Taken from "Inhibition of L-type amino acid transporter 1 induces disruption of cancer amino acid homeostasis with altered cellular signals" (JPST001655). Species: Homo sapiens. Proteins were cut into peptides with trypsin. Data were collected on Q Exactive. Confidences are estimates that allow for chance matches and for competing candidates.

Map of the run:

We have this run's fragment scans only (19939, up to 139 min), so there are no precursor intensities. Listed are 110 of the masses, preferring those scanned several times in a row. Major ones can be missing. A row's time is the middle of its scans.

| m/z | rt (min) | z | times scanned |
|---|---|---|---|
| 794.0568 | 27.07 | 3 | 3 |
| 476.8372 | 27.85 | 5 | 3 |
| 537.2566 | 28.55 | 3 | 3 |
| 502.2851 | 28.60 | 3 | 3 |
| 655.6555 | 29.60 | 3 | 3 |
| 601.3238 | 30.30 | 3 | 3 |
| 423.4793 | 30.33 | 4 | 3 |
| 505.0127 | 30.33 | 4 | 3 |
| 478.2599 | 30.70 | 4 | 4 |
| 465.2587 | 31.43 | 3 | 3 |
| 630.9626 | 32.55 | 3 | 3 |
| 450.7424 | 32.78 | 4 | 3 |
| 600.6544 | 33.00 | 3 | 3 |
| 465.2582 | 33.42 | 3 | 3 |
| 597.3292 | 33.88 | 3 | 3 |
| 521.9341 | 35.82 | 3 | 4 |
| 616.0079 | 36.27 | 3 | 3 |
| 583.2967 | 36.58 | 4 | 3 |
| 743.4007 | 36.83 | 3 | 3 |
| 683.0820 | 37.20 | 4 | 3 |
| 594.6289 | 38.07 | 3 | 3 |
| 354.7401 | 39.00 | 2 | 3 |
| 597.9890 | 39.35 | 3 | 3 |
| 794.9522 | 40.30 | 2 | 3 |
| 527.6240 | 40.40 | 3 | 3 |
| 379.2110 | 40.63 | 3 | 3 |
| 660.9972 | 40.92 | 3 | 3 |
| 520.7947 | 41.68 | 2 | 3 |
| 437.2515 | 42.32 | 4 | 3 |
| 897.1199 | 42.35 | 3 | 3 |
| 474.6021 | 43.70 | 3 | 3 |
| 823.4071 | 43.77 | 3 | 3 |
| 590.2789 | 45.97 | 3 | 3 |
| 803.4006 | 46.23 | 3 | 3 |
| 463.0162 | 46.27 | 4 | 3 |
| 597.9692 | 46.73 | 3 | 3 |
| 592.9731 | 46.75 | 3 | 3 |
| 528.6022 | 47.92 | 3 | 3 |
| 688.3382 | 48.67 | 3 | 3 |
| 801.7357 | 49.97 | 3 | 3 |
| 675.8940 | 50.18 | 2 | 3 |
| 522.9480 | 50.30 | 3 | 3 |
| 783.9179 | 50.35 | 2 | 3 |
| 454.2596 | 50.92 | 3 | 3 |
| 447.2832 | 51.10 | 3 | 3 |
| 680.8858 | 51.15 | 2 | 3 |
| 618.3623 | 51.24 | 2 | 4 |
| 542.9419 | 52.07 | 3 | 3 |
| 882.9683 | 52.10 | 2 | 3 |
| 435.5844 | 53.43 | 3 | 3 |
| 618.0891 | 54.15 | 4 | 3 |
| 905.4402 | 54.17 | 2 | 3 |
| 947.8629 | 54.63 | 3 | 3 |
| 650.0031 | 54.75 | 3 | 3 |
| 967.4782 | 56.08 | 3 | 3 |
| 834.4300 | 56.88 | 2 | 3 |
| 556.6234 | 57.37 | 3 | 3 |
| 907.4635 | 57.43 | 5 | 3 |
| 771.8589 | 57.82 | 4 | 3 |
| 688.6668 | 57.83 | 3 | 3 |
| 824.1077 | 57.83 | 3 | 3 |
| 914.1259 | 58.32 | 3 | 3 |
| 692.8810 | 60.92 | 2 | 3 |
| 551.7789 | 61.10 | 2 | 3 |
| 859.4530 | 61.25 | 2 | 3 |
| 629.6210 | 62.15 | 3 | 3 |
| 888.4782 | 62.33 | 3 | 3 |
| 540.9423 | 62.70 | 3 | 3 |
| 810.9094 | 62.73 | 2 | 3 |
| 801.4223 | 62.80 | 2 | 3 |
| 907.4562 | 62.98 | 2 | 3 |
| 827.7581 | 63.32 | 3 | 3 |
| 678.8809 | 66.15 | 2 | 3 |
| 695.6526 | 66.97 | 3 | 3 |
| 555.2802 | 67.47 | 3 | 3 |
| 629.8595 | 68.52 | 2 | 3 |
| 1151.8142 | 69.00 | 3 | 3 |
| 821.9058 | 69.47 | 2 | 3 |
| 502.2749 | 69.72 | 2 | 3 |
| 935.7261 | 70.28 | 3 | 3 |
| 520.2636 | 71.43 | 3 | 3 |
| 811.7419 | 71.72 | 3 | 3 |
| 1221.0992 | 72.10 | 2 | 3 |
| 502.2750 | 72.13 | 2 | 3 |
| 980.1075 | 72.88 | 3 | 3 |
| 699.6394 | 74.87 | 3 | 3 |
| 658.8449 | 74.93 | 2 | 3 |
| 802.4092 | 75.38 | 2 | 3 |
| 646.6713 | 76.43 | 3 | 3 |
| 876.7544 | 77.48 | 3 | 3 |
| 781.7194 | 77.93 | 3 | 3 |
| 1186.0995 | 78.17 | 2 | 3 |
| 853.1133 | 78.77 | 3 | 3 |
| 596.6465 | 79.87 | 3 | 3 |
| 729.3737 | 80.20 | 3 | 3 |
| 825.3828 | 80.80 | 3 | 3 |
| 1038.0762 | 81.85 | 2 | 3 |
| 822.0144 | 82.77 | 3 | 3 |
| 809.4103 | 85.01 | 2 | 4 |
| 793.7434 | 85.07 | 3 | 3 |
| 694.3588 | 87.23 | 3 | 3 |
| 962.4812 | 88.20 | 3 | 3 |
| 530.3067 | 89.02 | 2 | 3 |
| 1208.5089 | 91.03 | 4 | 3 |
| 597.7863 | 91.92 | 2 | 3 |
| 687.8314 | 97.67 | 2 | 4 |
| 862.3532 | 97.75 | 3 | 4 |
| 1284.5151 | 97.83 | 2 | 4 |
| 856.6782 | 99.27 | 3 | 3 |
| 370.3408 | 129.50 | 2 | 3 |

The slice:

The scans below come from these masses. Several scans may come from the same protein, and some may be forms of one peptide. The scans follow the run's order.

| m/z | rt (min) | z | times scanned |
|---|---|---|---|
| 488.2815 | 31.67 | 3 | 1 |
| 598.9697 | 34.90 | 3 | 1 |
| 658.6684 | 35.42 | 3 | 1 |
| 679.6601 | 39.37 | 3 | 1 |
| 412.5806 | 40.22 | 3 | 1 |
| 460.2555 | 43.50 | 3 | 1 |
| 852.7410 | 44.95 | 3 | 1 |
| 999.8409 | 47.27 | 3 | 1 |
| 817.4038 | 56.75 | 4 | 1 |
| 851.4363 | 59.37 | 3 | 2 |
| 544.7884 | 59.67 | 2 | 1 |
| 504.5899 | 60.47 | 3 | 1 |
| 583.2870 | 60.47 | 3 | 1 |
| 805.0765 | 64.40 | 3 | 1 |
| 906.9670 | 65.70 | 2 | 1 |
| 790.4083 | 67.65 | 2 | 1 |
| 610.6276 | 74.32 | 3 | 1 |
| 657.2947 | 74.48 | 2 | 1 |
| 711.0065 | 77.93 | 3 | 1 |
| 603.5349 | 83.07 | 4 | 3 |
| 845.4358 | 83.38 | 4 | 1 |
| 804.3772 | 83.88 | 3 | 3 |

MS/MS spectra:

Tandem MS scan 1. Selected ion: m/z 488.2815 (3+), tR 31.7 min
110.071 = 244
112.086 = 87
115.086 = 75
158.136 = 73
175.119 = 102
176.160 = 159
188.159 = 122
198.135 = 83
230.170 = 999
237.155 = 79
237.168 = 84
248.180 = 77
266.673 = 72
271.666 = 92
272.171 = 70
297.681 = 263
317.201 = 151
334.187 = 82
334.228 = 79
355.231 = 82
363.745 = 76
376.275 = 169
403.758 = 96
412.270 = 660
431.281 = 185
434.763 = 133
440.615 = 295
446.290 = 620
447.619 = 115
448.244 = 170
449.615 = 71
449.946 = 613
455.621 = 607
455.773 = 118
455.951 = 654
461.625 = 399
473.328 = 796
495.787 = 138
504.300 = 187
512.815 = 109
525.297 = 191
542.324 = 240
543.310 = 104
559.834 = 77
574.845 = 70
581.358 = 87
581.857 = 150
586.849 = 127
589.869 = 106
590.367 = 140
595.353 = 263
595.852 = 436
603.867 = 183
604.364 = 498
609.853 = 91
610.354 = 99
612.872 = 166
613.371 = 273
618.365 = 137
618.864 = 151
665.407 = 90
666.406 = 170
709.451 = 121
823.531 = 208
What each peak is:
y1: 376.275
y2: 473.328
y2 2+: 237.168
y4 2+: 363.745
y5: 823.531
y5 2+: 412.270
b1: 317.201
b2 2+: 237.155
y4-NH3: 709.451
y4-NH3 2+: 355.231
y5-NH3 2+: 403.758
b3-H3PO4: 542.324
b3-H3PO4 2+: 271.666
precursor-H3PO4 3+: 455.621
imm R-NH3: 112.086
intact tag: 230.170
Peptide: (+229.16)-SRS(+79.97)PPRPK(+229.16)
ID confidence: 99%
Alternatives: none

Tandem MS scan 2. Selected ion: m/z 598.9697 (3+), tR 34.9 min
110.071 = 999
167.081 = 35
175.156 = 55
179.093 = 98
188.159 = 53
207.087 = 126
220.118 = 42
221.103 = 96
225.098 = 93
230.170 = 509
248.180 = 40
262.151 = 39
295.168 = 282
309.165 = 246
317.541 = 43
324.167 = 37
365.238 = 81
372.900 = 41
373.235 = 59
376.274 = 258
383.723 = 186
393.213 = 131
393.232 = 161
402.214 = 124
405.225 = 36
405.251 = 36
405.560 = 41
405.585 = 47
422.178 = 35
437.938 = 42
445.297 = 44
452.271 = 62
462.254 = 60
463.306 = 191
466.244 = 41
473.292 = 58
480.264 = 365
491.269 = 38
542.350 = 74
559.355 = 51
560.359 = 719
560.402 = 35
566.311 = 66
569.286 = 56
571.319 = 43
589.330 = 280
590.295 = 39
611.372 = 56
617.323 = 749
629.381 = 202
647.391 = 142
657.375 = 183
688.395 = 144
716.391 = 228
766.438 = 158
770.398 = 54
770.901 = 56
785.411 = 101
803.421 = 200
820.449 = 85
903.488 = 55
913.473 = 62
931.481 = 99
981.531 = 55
What each peak is:
y1: 376.274
y2: 463.306
y3: 560.359
b1: 393.232
b2: 480.264
b3: 617.323
b3 2+: 309.165
b4: 716.391
b5: 803.421
b5 2+: 402.214
b6: 931.481
b6 2+: 466.244
y2-H2O: 445.297
y3-H2O: 542.350
y4-H3PO4: 629.381
y5-H3PO4: 766.438
y5-H3PO4 2+: 383.723
y7-H3PO4: 981.531
y7-H3PO4 2+: 491.269
b2-H2O: 462.254
b5-H2O: 785.411
b5-H2O 2+: 393.213
b6-H2O: 913.473
b8-H3PO4 2+: 569.286
a1: 365.238
a2: 452.271
a3: 589.330
a4: 688.395
a6: 903.488
precursor-H3PO4 3+: 566.311
int(SH-H2O): 207.087
int(SH): 225.098
int(SHV): 324.167
imm H: 110.071
intact tag: 230.170
Peptide: (+229.16)-YSHVSQHS(+79.97)PSK(+229.16)
ID confidence: 99%
Alternatives: none

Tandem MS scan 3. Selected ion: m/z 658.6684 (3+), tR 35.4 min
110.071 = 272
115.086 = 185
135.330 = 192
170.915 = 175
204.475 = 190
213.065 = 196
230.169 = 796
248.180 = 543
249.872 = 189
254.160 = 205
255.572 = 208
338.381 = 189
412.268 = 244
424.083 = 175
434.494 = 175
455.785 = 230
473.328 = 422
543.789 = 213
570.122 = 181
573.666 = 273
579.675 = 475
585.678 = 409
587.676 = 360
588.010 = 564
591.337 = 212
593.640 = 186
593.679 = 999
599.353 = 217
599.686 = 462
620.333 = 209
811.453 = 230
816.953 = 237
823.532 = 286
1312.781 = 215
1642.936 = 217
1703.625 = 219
What each peak is:
y2: 473.328
y5: 823.532
y5 2+: 412.268
intact tag: 230.169
Peptide: (+229.16)-S(+79.97)GMRSRS(+79.97)PPRPK(+229.16)
ID confidence: 30%
Alternatives: (+229.16)-SGMRS(+79.97)RS(+79.97)PPRPK(+229.16) - 20%; (+229.16)-S(+79.97)GMRS(+79.97)RSPPRPK(+229.16) - 5%; none of these - 45%

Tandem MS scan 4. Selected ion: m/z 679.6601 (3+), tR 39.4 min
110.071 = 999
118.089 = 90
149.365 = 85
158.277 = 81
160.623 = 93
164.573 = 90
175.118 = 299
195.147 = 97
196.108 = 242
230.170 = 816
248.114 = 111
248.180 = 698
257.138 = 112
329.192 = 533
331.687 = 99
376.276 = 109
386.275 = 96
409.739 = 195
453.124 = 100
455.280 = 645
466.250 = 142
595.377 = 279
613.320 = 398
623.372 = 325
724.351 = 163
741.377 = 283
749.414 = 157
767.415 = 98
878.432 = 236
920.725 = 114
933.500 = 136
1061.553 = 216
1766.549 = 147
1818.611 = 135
What each peak is:
y1: 175.118
y3: 329.192
y4: 466.250
y5: 613.320
y6: 741.377
y7: 878.432
b3: 455.280
b5: 623.372
b7: 767.415
y6-NH3: 724.351
b7-H2O: 749.414
b9-H3PO4: 933.500
b10-H3PO4: 1061.553
a5: 595.377
imm H: 110.071
intact tag: 230.170
Peptide: (+229.16)-GPAPAGSPS(+79.97)QHQFHPGR
ID confidence: 75%
Alternatives: (+229.16)-GPAPAGS(+79.97)PSQHQFHPGR - 25%

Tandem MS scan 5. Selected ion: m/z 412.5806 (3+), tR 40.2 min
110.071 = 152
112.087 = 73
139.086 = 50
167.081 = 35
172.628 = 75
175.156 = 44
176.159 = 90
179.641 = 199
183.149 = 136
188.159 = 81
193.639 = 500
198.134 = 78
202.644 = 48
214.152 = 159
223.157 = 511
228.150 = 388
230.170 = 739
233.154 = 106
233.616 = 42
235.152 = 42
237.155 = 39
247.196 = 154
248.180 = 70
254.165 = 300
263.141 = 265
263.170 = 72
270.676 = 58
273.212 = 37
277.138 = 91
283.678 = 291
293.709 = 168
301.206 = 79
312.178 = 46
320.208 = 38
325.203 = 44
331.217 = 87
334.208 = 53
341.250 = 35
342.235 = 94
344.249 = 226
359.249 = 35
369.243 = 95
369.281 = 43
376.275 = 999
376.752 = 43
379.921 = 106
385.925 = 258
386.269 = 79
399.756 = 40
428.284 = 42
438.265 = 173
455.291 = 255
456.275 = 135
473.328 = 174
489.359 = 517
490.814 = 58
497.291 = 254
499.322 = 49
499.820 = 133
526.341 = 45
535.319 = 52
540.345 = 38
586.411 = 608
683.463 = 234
What each peak is:
y1: 376.275
y2: 489.359
y3: 586.411
y3 2+: 293.709
y1-NH3: 359.249
intact tag: 230.170
Peptide: (+229.16)-M(+15.99)AAMPLK(+229.16)
ID confidence: 20%
Alternatives: (+229.16)-MAAM(+15.99)PLK(+229.16) - 10%; none of these - 70%

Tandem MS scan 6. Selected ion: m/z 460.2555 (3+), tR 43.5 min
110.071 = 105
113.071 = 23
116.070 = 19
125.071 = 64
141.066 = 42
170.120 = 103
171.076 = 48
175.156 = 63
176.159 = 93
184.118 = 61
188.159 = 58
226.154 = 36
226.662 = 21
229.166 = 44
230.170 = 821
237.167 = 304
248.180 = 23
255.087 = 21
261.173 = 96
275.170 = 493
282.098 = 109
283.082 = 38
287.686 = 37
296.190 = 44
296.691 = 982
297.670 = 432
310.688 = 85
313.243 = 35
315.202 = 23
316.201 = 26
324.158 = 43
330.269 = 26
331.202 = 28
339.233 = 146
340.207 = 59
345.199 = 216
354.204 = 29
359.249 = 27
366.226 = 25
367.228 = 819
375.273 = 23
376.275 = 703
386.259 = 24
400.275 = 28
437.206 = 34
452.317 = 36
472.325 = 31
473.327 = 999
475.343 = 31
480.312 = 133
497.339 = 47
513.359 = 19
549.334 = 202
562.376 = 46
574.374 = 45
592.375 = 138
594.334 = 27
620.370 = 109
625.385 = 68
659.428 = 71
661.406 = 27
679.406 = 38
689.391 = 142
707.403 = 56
What each peak is:
y1: 376.275
y2: 473.327
y2 2+: 237.167
y3: 574.374
y4: 661.406
b1: 367.228
b1 2+: 184.118
b2: 480.312
b3 2+: 324.158
y1-NH3: 359.249
b3-H3PO4: 549.334
b3-H3PO4 2+: 275.170
b4-H3PO4: 620.370
b4-H3PO4 2+: 310.688
b5-H3PO4: 707.403
b5-H3PO4 2+: 354.204
a1: 339.233
a2: 452.317
imm H: 110.071
intact tag: 230.170
Peptide: (+229.16)-HLS(+79.97)ASTPK(+229.16)
ID confidence: 99%
Alternatives: none

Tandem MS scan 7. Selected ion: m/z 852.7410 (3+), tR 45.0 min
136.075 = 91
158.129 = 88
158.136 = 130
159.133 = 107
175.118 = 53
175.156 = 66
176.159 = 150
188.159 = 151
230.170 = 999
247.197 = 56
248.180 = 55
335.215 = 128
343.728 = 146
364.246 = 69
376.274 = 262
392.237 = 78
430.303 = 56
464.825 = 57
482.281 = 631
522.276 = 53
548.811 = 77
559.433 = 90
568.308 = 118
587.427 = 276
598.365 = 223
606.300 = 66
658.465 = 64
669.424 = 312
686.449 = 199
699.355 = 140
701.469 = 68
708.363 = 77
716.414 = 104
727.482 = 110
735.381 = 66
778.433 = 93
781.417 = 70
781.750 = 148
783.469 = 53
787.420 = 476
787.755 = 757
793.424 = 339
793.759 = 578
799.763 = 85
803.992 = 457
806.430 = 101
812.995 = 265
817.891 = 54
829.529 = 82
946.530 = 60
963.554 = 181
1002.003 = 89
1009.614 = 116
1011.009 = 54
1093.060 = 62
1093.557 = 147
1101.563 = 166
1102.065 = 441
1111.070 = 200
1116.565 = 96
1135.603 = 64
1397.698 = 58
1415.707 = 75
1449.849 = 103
What each peak is:
y1: 376.274
y4: 686.449
y4 2+: 343.728
y6: 963.554
y6 2+: 482.281
y8: 1135.603
y8 2+: 568.308
b1: 587.427
b2: 658.465
y4-NH3: 669.424
y4-NH3 2+: 335.215
y5-NH3: 783.469
y5-NH3 2+: 392.237
y6-NH3: 946.530
b3-H3PO4: 727.482
b3-H3PO4 2+: 364.246
a1: 559.433
imm Y: 136.075
intact tag: 230.170
Peptide: (+229.16)-K(+229.16)AS(+79.97)GS(+79.97)ENEGDYNPGRK(+229.16)
ID confidence: 90%
Alternatives: none

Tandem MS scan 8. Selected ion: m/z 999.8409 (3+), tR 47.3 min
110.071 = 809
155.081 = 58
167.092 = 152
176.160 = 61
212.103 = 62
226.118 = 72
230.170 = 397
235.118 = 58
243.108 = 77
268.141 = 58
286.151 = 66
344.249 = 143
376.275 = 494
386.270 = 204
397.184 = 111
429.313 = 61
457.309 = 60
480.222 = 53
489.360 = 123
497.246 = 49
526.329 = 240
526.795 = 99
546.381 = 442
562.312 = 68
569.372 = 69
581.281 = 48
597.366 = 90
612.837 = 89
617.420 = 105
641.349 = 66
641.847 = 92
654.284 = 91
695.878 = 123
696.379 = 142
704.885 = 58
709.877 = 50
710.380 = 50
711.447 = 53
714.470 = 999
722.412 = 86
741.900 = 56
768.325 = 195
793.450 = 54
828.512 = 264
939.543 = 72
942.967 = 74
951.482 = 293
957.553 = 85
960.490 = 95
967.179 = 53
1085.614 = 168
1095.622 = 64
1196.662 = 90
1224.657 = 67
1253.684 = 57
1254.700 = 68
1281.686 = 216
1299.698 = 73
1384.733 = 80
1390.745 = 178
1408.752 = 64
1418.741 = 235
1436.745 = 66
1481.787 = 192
What each peak is:
y1: 376.275
y2: 489.360
y3: 546.381
y4: 617.420
y5: 714.470
y6: 828.512
y7: 957.553
y9: 1085.614
y13: 1384.733
y14: 1481.787
b1: 386.270
b2: 457.309
y7-H2O: 939.543
b3-H3PO4: 526.329
b4-H3PO4: 597.366
b11-H3PO4 2+: 526.795
b12-H3PO4 2+: 562.312
b13-H3PO4: 1224.657
b13-H3PO4 2+: 612.837
b14-H3PO4: 1281.686
b14-H3PO4 2+: 641.349
b15-H3PO4: 1418.741
b15-H3PO4 2+: 709.877
a2: 429.313
precursor-H3PO4 3+: 967.179
int(PG): 155.081
int(NP): 212.103
int(PAG): 226.118
int(HP): 235.118
int(GGQ): 243.108
int(PGGGQ): 397.184
imm H: 110.071
intact tag: 230.170
b14-H3PO4 2+ isotope: 641.847
b15-H3PO4 2+ isotope: 710.380
Peptide: (+229.16)-RAS(+79.97)AAAAAGGGATGHPGGGQGAENPAGLK(+229.16)
ID confidence: 99%
Alternatives: none

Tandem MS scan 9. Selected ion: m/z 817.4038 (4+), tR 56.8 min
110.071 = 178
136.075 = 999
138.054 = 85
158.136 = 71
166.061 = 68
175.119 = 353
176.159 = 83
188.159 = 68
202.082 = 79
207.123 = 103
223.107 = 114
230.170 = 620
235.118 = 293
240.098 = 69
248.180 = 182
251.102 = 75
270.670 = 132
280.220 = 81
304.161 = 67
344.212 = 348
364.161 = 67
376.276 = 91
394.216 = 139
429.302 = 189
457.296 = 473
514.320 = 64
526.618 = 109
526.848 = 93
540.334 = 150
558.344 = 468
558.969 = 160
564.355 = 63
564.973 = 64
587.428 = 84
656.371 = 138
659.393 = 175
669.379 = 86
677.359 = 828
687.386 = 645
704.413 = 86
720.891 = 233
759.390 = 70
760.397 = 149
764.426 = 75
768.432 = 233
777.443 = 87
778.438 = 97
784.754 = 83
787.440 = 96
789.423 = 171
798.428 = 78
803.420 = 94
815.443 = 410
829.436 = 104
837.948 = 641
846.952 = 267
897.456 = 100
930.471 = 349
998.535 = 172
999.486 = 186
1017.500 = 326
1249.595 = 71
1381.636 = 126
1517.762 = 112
What each peak is:
y1: 175.119
y2: 304.161
y5: 677.359
b1: 344.212
b2: 457.296
b3: 558.344
b4: 687.386
b5: 815.443
b17 3+: 803.420
y6-H3PO4: 760.397
y7-H3PO4: 897.456
y9-H3PO4 2+: 656.371
y10-H3PO4 2+: 720.891
y11-H3PO4 2+: 789.423
y12-H3PO4 2+: 837.948
b3-H2O: 540.334
b4-H2O: 669.379
b7-NH3: 999.486
b9-NH3: 1249.595
a2: 429.302
a4: 659.393
int(NS): 202.082
int(PH-CO): 207.123
int(SY-CO): 223.107
int(PH): 235.118
int(SY): 251.102
int(PHE): 364.161
int(PHEGK(+229.16)): 778.438
imm H: 110.071
imm Y: 136.075
intact tag: 230.170
Peptide: (+229.16)-NLTEQNSYSNIPHEGK(+229.16)HT(+79.97)PLYER picked at isotope +1
ID confidence: 98%
Alternatives: none

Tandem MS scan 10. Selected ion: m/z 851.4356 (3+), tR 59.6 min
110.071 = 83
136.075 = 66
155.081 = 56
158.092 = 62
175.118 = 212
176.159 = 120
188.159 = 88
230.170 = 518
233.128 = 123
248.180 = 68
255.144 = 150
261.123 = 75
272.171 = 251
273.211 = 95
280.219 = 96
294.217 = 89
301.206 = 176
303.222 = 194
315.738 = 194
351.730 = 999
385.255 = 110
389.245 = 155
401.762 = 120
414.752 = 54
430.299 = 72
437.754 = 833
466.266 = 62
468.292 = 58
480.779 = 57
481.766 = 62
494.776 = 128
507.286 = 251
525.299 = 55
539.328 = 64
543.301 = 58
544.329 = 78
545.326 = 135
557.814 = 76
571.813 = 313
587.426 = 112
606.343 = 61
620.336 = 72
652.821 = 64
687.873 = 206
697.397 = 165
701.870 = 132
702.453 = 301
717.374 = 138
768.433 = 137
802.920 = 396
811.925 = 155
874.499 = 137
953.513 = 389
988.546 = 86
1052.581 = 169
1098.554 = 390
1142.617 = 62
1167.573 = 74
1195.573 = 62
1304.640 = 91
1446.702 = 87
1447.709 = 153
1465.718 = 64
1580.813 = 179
What each peak is:
y1: 175.118
y11: 1195.573
b1: 587.426
b1 2+: 294.217
b2: 702.453
b2 2+: 351.730
b5 2+: 480.779
y1-NH3: 158.092
b13-H2O 2+: 811.925
intact tag: 230.170
Peptide: (+229.16)-K(+229.16)DSNGPSDPGGGIEMSEFIR picked at isotope +1
ID confidence: 55%
Alternatives: none of these - 45%

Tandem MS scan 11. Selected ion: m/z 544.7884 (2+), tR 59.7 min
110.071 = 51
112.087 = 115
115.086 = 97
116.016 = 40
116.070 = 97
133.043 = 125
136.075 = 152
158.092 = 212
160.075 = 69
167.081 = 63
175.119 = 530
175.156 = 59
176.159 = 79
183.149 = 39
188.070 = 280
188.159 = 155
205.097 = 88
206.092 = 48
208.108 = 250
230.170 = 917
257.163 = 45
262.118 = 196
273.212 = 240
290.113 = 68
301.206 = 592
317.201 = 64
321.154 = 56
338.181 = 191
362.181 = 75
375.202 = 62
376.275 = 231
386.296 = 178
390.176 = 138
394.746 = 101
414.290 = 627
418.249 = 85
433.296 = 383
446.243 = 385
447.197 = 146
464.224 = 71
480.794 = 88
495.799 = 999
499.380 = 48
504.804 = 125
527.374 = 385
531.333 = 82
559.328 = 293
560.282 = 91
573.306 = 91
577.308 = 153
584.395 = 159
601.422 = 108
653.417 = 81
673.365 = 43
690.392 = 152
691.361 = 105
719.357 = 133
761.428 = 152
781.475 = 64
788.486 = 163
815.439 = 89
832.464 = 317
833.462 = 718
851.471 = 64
What each peak is:
y1: 175.119
y2: 338.181
b1: 301.206
b2: 414.290
b3: 527.374
b4: 584.395
y1-NH3: 158.092
y2-NH3: 321.154
y4-H3PO4: 464.224
y5-H3PO4: 577.308
y6-H3PO4: 690.392
b5-H3PO4: 653.417
a1: 273.212
a2: 386.296
a3: 499.380
precursor-H3PO4 2+: 495.799
imm R-NH3: 112.087
imm Y: 136.075
intact tag: 230.170
Peptide: (+229.16)-AILGS(+79.97)YR
ID confidence: 99%
Alternatives: none

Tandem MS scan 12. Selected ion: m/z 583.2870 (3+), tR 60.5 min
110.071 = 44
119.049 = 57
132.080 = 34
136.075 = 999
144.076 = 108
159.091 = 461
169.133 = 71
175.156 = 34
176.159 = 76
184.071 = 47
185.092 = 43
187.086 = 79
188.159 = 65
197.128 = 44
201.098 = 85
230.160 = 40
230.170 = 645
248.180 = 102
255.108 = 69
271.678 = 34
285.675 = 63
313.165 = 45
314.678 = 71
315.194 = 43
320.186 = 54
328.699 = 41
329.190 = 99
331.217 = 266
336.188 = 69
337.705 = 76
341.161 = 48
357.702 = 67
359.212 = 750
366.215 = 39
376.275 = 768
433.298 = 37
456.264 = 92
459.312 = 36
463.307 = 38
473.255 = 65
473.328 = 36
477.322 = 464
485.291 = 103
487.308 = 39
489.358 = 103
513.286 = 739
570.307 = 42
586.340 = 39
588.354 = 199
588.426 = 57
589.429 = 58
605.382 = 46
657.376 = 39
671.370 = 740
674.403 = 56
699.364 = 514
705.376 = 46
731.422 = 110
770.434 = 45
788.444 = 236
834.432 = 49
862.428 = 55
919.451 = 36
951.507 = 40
What each peak is:
y1: 376.275
y2: 477.322
y3: 605.382
b1: 359.212
b2: 456.264
b3: 513.286
b4: 699.364
b5: 862.428
b6: 919.451
y2-H2O: 459.312
y2-H2O 2+: 230.160
y3-NH3: 588.354
y4-H3PO4: 674.403
y4-H3PO4 2+: 337.705
y5-H3PO4: 731.422
y5-H3PO4 2+: 366.215
y6-H3PO4: 788.444
y7-H3PO4: 951.507
a1: 331.217
a3: 485.291
a4: 671.370
a5: 834.432
int(PGW): 341.161
imm Y: 136.075
imm W: 159.091
intact tag: 230.170
Peptide: (+229.16)-EPGWYGGS(+79.97)QTK(+229.16)
ID confidence: 99%
Alternatives: none

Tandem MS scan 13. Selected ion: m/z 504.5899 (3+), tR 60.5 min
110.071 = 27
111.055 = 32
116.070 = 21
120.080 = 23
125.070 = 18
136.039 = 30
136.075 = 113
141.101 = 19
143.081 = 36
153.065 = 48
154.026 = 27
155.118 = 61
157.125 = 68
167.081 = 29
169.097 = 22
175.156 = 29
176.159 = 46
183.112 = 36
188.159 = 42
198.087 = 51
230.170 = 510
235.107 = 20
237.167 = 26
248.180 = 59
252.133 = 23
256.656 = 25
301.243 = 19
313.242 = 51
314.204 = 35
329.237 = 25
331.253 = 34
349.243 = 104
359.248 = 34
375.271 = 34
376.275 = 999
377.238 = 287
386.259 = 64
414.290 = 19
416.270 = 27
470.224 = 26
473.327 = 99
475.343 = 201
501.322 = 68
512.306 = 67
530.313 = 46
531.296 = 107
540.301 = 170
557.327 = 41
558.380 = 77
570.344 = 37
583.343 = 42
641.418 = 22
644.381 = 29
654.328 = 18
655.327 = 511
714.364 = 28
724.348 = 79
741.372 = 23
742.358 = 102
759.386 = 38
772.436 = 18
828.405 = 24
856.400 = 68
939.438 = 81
What each peak is:
y1: 376.275
y2: 475.343
b1: 377.238
b2: 540.301
b3: 655.327
b4: 742.358
b5: 856.400
y1-NH3: 359.248
y3-H3PO4: 558.380
b4-H2O: 724.348
b6-H3PO4: 939.438
a1: 349.243
a2: 512.306
a4: 714.364
a5: 828.405
imm F: 120.080
imm Y: 136.075
intact tag: 230.170
Peptide: (+229.16)-FYDSNT(+79.97)VK(+229.16)
ID confidence: 99%
Alternatives: none

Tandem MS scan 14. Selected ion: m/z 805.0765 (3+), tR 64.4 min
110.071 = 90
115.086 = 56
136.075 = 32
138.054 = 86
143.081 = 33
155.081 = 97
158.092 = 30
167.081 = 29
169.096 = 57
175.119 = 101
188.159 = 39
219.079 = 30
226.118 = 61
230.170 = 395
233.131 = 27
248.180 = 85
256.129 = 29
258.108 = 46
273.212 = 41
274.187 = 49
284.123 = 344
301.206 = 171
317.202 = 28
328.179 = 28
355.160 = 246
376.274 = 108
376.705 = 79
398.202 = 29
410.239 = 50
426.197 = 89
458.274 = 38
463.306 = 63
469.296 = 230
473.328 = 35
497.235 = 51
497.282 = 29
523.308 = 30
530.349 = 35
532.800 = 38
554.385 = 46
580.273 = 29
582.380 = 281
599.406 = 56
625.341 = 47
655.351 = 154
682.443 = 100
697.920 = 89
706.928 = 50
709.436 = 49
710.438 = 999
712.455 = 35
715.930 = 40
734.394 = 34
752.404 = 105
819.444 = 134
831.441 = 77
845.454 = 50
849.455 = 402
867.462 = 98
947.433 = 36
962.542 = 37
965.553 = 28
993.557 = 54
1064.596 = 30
What each peak is:
y1: 175.119
y2: 274.187
y8: 947.433
b1: 301.206
b3: 469.296
b4: 582.380
b5: 710.438
b8: 993.557
b9: 1064.596
y1-NH3: 158.092
y6-H3PO4: 655.351
y6-H3PO4 2+: 328.179
y7-H3PO4: 752.404
y7-H3PO4 2+: 376.705
y8-H3PO4: 849.455
y9-H3PO4: 962.542
a1: 273.212
a4: 554.385
a5: 682.443
a8: 965.553
int(AA-CO): 115.086
int(AA): 143.081
int(PG): 155.081
int(PA): 169.096
int(AM(+15.99)): 219.079
int(QP): 226.118
int(GEA): 258.108
int(PGE): 284.123
int(PGEA): 355.160
int(PALQ): 410.239
int(PGEAA): 426.197
int(PGEAAA): 497.235
intact tag: 230.170
Peptide: (+229.16)-APALQPGEAAAM(+15.99)IPPPQSS(+79.97)VR
ID confidence: 55%
Alternatives: (+229.16)-APALQPGEAAAM(+15.99)IPPPQS(+79.97)SVR - 45%

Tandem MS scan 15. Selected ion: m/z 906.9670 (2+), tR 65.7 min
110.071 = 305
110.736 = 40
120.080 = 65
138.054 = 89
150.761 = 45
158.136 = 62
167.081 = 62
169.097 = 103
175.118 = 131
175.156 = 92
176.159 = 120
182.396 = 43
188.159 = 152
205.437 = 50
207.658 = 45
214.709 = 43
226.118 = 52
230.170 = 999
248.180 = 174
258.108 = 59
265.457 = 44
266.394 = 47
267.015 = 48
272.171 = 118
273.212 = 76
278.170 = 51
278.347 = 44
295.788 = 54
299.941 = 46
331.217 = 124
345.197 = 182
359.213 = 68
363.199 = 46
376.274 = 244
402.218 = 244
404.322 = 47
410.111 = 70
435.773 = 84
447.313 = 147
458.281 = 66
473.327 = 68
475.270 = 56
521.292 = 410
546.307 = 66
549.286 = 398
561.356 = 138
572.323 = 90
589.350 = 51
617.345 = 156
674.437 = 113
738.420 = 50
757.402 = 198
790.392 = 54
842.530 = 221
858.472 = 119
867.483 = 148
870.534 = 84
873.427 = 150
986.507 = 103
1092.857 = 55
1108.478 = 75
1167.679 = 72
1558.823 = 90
What each peak is:
y1: 376.274
y2: 447.313
y3: 561.356
y4: 674.437
y6: 842.530
b1: 345.197
b2: 402.218
b3: 549.286
b6: 790.392
b7-H3PO4: 873.427
a3: 521.292
imm F: 120.080
intact tag: 230.170
Peptide: (+229.16)-DGFPSGT(+79.97)PALNAK(+229.16)
ID confidence: 95%
Alternatives: none

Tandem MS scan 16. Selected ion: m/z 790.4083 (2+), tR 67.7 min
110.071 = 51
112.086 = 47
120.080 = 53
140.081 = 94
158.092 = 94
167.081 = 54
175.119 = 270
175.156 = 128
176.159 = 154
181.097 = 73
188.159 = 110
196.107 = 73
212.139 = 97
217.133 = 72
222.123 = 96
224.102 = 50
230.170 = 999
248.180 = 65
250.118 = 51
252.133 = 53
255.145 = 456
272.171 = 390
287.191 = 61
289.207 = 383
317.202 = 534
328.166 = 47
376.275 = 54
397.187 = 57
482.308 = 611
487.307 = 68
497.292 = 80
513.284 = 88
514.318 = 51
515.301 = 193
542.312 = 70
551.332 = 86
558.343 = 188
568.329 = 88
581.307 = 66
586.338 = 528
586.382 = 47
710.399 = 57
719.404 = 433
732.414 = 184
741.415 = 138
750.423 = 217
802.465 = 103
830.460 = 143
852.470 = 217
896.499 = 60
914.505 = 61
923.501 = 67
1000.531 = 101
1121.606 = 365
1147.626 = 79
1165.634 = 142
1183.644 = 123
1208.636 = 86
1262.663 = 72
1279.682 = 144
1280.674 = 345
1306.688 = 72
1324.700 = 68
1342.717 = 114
What each peak is:
y1: 175.119
y2: 272.171
y4: 482.308
b1: 317.202
b3: 515.301
b4: 586.338
b6: 830.460
y1-NH3: 158.092
y2-NH3: 255.145
y5-H3PO4: 551.332
y8-H3PO4: 896.499
y11-H3PO4: 1165.634
b3-H2O: 497.292
b4-H2O: 568.329
b8-H3PO4: 1000.531
a1: 289.207
a3: 487.307
a4: 558.343
a6: 802.465
precursor-H3PO4 2+: 741.415
imm R-NH3: 112.086
imm F: 120.080
intact tag: 230.170
Peptide: (+229.16)-SPTAPFTS(+79.97)PLPR
ID confidence: 98%
Alternatives: none

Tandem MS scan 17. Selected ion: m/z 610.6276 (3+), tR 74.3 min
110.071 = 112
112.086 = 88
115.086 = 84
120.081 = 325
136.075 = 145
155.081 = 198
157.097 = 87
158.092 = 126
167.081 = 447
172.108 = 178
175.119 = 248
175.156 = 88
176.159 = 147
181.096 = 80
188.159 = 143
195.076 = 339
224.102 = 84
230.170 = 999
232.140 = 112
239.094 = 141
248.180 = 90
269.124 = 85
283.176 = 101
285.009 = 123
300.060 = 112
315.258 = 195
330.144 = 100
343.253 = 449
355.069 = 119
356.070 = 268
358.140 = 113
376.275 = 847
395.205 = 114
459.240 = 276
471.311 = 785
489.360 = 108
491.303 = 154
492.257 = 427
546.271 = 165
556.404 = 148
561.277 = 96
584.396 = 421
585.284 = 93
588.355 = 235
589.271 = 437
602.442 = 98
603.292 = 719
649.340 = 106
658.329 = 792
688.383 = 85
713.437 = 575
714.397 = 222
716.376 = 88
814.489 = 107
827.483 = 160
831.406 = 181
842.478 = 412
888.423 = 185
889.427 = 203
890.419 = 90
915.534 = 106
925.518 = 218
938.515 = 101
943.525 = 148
What each peak is:
y1: 175.119
y2: 232.140
y3: 395.205
y4: 492.257
b1: 343.253
b2: 471.311
b3: 584.396
b4: 713.437
b5: 842.478
b6: 943.525
y1-NH3: 158.092
y5-H3PO4: 561.277
y6-H3PO4: 658.329
y8-H3PO4: 890.419
b6-H2O: 925.518
a1: 315.258
a3: 556.404
a5: 814.489
a6: 915.534
imm R-NH3: 112.086
imm Y: 136.075
intact tag: 230.170
Peptide: (+229.16)-LQLEETMPS(+79.97)PYGR
ID confidence: 99%
Alternatives: none

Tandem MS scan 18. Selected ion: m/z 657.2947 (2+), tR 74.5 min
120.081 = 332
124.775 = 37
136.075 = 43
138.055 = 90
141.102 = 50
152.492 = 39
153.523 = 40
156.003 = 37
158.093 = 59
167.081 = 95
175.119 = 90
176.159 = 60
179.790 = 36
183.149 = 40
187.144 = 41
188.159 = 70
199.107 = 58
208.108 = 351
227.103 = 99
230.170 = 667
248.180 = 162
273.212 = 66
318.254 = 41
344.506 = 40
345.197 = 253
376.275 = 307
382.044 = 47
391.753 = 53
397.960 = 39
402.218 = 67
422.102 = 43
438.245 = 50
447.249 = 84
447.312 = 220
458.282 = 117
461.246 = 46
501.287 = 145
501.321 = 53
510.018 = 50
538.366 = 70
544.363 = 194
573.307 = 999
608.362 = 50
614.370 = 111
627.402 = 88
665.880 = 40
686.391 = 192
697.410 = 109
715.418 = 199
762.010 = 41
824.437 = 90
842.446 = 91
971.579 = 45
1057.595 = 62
What each peak is:
y1: 175.119
b1: 345.197
b2: 458.282
b3: 614.370
y1-NH3: 158.093
b4-H3PO4: 697.410
imm Y: 136.075
intact tag: 230.170
Peptide: (+229.16)-DLRT(+79.97)TY(+79.97)R
ID confidence: 35%
Alternatives: (+229.16)-DLRTT(+79.97)Y(+79.97)R - 35%; (+229.16)-DLRT(+79.97)T(+79.97)YR - 15%

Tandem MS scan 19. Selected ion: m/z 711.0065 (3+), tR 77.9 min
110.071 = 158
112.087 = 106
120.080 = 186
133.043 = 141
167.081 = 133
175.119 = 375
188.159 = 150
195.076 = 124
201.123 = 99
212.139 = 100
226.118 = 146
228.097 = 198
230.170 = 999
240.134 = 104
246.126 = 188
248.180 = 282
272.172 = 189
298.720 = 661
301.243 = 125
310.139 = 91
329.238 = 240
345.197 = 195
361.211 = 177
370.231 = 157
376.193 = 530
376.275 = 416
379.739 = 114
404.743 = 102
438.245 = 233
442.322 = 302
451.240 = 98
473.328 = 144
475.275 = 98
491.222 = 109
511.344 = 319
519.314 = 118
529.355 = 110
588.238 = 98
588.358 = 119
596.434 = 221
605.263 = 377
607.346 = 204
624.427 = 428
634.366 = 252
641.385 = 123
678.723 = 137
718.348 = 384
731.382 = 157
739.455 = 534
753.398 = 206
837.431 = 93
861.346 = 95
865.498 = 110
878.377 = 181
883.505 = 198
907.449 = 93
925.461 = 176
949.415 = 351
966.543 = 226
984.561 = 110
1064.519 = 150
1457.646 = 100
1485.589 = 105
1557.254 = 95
What each peak is:
y1: 175.119
y3: 376.193
y4: 491.222
y5: 605.263
y6: 718.348
y7: 878.377
y8: 949.415
b1: 329.238
b2: 442.322
b5: 837.431
y5-NH3: 588.238
y7-NH3: 861.346
b3-H3PO4: 511.344
b4-H3PO4: 624.427
b5-H3PO4: 739.455
b7-H3PO4: 883.505
b8-H3PO4: 984.561
b8-H2O: 1064.519
a1: 301.243
imm R-NH3: 112.087
imm C(cam): 133.043
intact tag: 230.170
Peptide: (+229.16)-VLS(+79.97)LDSGTVAC(+57.02)LNDSNR picked at isotope +1
ID confidence: 99%
Alternatives: none

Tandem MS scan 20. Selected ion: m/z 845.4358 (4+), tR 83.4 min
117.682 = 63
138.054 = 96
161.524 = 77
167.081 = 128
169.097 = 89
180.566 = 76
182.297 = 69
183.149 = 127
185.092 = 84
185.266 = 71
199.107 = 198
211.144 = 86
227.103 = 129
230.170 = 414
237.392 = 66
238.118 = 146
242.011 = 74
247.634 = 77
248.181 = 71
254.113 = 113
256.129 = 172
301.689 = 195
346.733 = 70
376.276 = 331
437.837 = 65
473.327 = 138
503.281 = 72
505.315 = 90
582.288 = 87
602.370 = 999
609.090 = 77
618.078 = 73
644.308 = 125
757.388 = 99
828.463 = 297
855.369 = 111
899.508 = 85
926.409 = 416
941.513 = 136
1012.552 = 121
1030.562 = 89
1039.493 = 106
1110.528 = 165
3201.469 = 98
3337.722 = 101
What each peak is: none made
Peptide: unassigned

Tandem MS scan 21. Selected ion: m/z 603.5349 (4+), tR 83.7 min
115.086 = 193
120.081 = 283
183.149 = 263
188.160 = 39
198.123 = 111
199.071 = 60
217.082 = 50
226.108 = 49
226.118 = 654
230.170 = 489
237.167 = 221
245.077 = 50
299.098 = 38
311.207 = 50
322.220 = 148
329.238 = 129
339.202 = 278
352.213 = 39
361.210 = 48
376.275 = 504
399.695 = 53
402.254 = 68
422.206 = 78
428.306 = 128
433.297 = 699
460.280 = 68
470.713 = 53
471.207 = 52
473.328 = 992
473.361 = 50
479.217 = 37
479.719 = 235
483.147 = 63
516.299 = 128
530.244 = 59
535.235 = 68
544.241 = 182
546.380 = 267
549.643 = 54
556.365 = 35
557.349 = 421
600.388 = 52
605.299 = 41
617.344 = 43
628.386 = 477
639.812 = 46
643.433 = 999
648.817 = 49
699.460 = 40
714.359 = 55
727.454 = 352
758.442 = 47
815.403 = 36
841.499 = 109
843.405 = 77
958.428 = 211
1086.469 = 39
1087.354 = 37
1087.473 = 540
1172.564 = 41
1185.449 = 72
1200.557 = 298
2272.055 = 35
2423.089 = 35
What each peak is:
y1: 376.275
y2: 473.328
y2 2+: 237.167
y4: 643.433
y4 2+: 322.220
y6 2+: 460.280
b1: 329.238
b2: 428.306
b3: 557.349
b4: 628.386
b5: 727.454
b6: 841.499
a4: 600.388
a5: 699.460
int(SE-H2O): 199.071
int(SE): 217.082
imm F: 120.081
intact tag: 230.170
Peptide: (+229.16)-VVEAVNS(+79.97)DS(+79.97)DSEFGIPK(+229.16)
ID confidence: 40%
Alternatives: (+229.16)-VVEAVNS(+79.97)DSDS(+79.97)EFGIPK(+229.16) - 30%; (+229.16)-VVEAVNSDS(+79.97)DS(+79.97)EFGIPK(+229.16) - 25%

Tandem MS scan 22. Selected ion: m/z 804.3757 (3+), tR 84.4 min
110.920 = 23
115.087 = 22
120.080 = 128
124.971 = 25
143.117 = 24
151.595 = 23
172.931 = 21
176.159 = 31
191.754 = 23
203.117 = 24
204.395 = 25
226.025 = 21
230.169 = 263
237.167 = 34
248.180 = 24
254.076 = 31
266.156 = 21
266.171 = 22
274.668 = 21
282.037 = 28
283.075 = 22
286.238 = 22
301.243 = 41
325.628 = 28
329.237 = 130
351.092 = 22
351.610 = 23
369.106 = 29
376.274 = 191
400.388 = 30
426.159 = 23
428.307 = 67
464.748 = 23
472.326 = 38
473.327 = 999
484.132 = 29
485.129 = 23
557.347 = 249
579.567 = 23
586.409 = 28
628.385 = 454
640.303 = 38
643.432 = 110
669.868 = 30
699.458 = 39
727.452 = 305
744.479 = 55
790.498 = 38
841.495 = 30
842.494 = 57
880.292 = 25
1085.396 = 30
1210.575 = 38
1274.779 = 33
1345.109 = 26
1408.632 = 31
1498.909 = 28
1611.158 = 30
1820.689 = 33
What each peak is:
y1: 376.274
y2: 473.327
y2 2+: 237.167
y3: 586.409
y4: 643.432
y5: 790.498
b1: 329.237
b2: 428.307
b3: 557.347
b4: 628.385
b5: 727.452
b6: 841.495
a1: 301.243
a5: 699.458
imm F: 120.080
intact tag: 230.169
Peptide: (+229.16)-VVEAVNS(+79.97)DSDS(+79.97)EFGIPK(+229.16)
ID confidence: 40%
Alternatives: (+229.16)-VVEAVNS(+79.97)DS(+79.97)DSEFGIPK(+229.16) - 35%; (+229.16)-VVEAVNSDS(+79.97)DS(+79.97)EFGIPK(+229.16) - 25%

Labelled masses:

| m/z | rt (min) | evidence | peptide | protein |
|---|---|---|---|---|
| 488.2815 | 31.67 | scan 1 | (+229.16)-SRS(+79.97)PPRPK(+229.16) | CACTIN |
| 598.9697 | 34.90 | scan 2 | (+229.16)-YSHVSQHS(+79.97)PSK(+229.16) | PDCD11 |
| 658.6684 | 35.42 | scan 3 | (+229.16)-S(+79.97)GMRSRS(+79.97)PPRPK(+229.16) (only a guess) | CACTIN, if the peptide is right |
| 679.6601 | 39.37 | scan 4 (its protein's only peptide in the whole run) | (+229.16)-GPAPAGSPS(+79.97)QHQFHPGR (site uncertain) | TENT4A (rests on one peptide) |
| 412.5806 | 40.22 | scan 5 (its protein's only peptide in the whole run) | (+229.16)-M(+15.99)AAMPLK(+229.16) (only a guess) | ZNF19, if the peptide is right (rests on one peptide) |
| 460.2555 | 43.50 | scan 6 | (+229.16)-HLS(+79.97)ASTPK(+229.16) | CIC |
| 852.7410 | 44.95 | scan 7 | (+229.16)-K(+229.16)AS(+79.97)GS(+79.97)ENEGDYNPGRK(+229.16) | TOP2B |
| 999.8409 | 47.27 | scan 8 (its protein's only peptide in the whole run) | (+229.16)-RAS(+79.97)AAAAAGGGATGHPGGGQGAENPAGLK(+229.16) | SPAG1 (rests on one peptide) |
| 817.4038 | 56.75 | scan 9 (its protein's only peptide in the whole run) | (+229.16)-NLTEQNSYSNIPHEGK(+229.16)HT(+79.97)PLYER picked at isotope +1 | FAM120A (or a close relative) (rests on one peptide) |
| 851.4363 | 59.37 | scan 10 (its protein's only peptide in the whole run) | (+229.16)-K(+229.16)DSNGPSDPGGGIEMSEFIR picked at isotope +1 (uncertain) | PCNX1, if the peptide is right (rests on one peptide) |
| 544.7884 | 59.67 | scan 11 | (+229.16)-AILGS(+79.97)YR | CIC |
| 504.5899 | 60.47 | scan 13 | (+229.16)-FYDSNT(+79.97)VK(+229.16) | PAK2 |
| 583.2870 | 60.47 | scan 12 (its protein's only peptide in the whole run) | (+229.16)-EPGWYGGS(+79.97)QTK(+229.16) | GPR137 (or a close relative) (rests on one peptide) |
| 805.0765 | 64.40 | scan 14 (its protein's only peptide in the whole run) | (+229.16)-APALQPGEAAAM(+15.99)IPPPQSS(+79.97)VR (site uncertain) | C1orf159 (rests on one peptide) |
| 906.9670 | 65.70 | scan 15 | (+229.16)-DGFPSGT(+79.97)PALNAK(+229.16) | PAK2 |
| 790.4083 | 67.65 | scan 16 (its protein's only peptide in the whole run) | (+229.16)-SPTAPFTS(+79.97)PLPR | PEX11G (rests on one peptide) |
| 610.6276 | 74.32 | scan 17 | (+229.16)-LQLEETMPS(+79.97)PYGR | TOP2B |
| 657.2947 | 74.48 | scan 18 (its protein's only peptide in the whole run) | (+229.16)-DLRT(+79.97)TY(+79.97)R (site uncertain) | HTR7 (rests on one peptide) |
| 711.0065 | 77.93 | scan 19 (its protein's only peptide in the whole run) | (+229.16)-VLS(+79.97)LDSGTVAC(+57.02)LNDSNR picked at isotope +1 | PCNX1 (rests on one peptide) |
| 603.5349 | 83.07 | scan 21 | (+229.16)-VVEAVNS(+79.97)DS(+79.97)DSEFGIPK(+229.16) (site uncertain) | TOP2B |
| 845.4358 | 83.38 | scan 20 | unlabelled | - |
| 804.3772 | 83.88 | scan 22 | (+229.16)-VVEAVNS(+79.97)DSDS(+79.97)EFGIPK(+229.16) (site uncertain) | TOP2B |

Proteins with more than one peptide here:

- Scans 6 and 11: 2 peptides of Protein capicua homolog (CIC, Q96RK0). These scans cover residues 662-669 and 2294-2300 of its 2517 residues.
- Scans 7, 17, 21 and 22: 3 peptides of DNA topoisomerase 2-beta (TOP2B, Q02880). These scans cover residues 1228-1240, 1516-1532 and 1548-1563 of its 1626 residues.
- Scans 13 and 15: 2 peptides of Serine/threonine-protein kinase PAK 2 (PAK2, Q13177). These scans cover residues 129-136 and 148-160 of its 524 residues.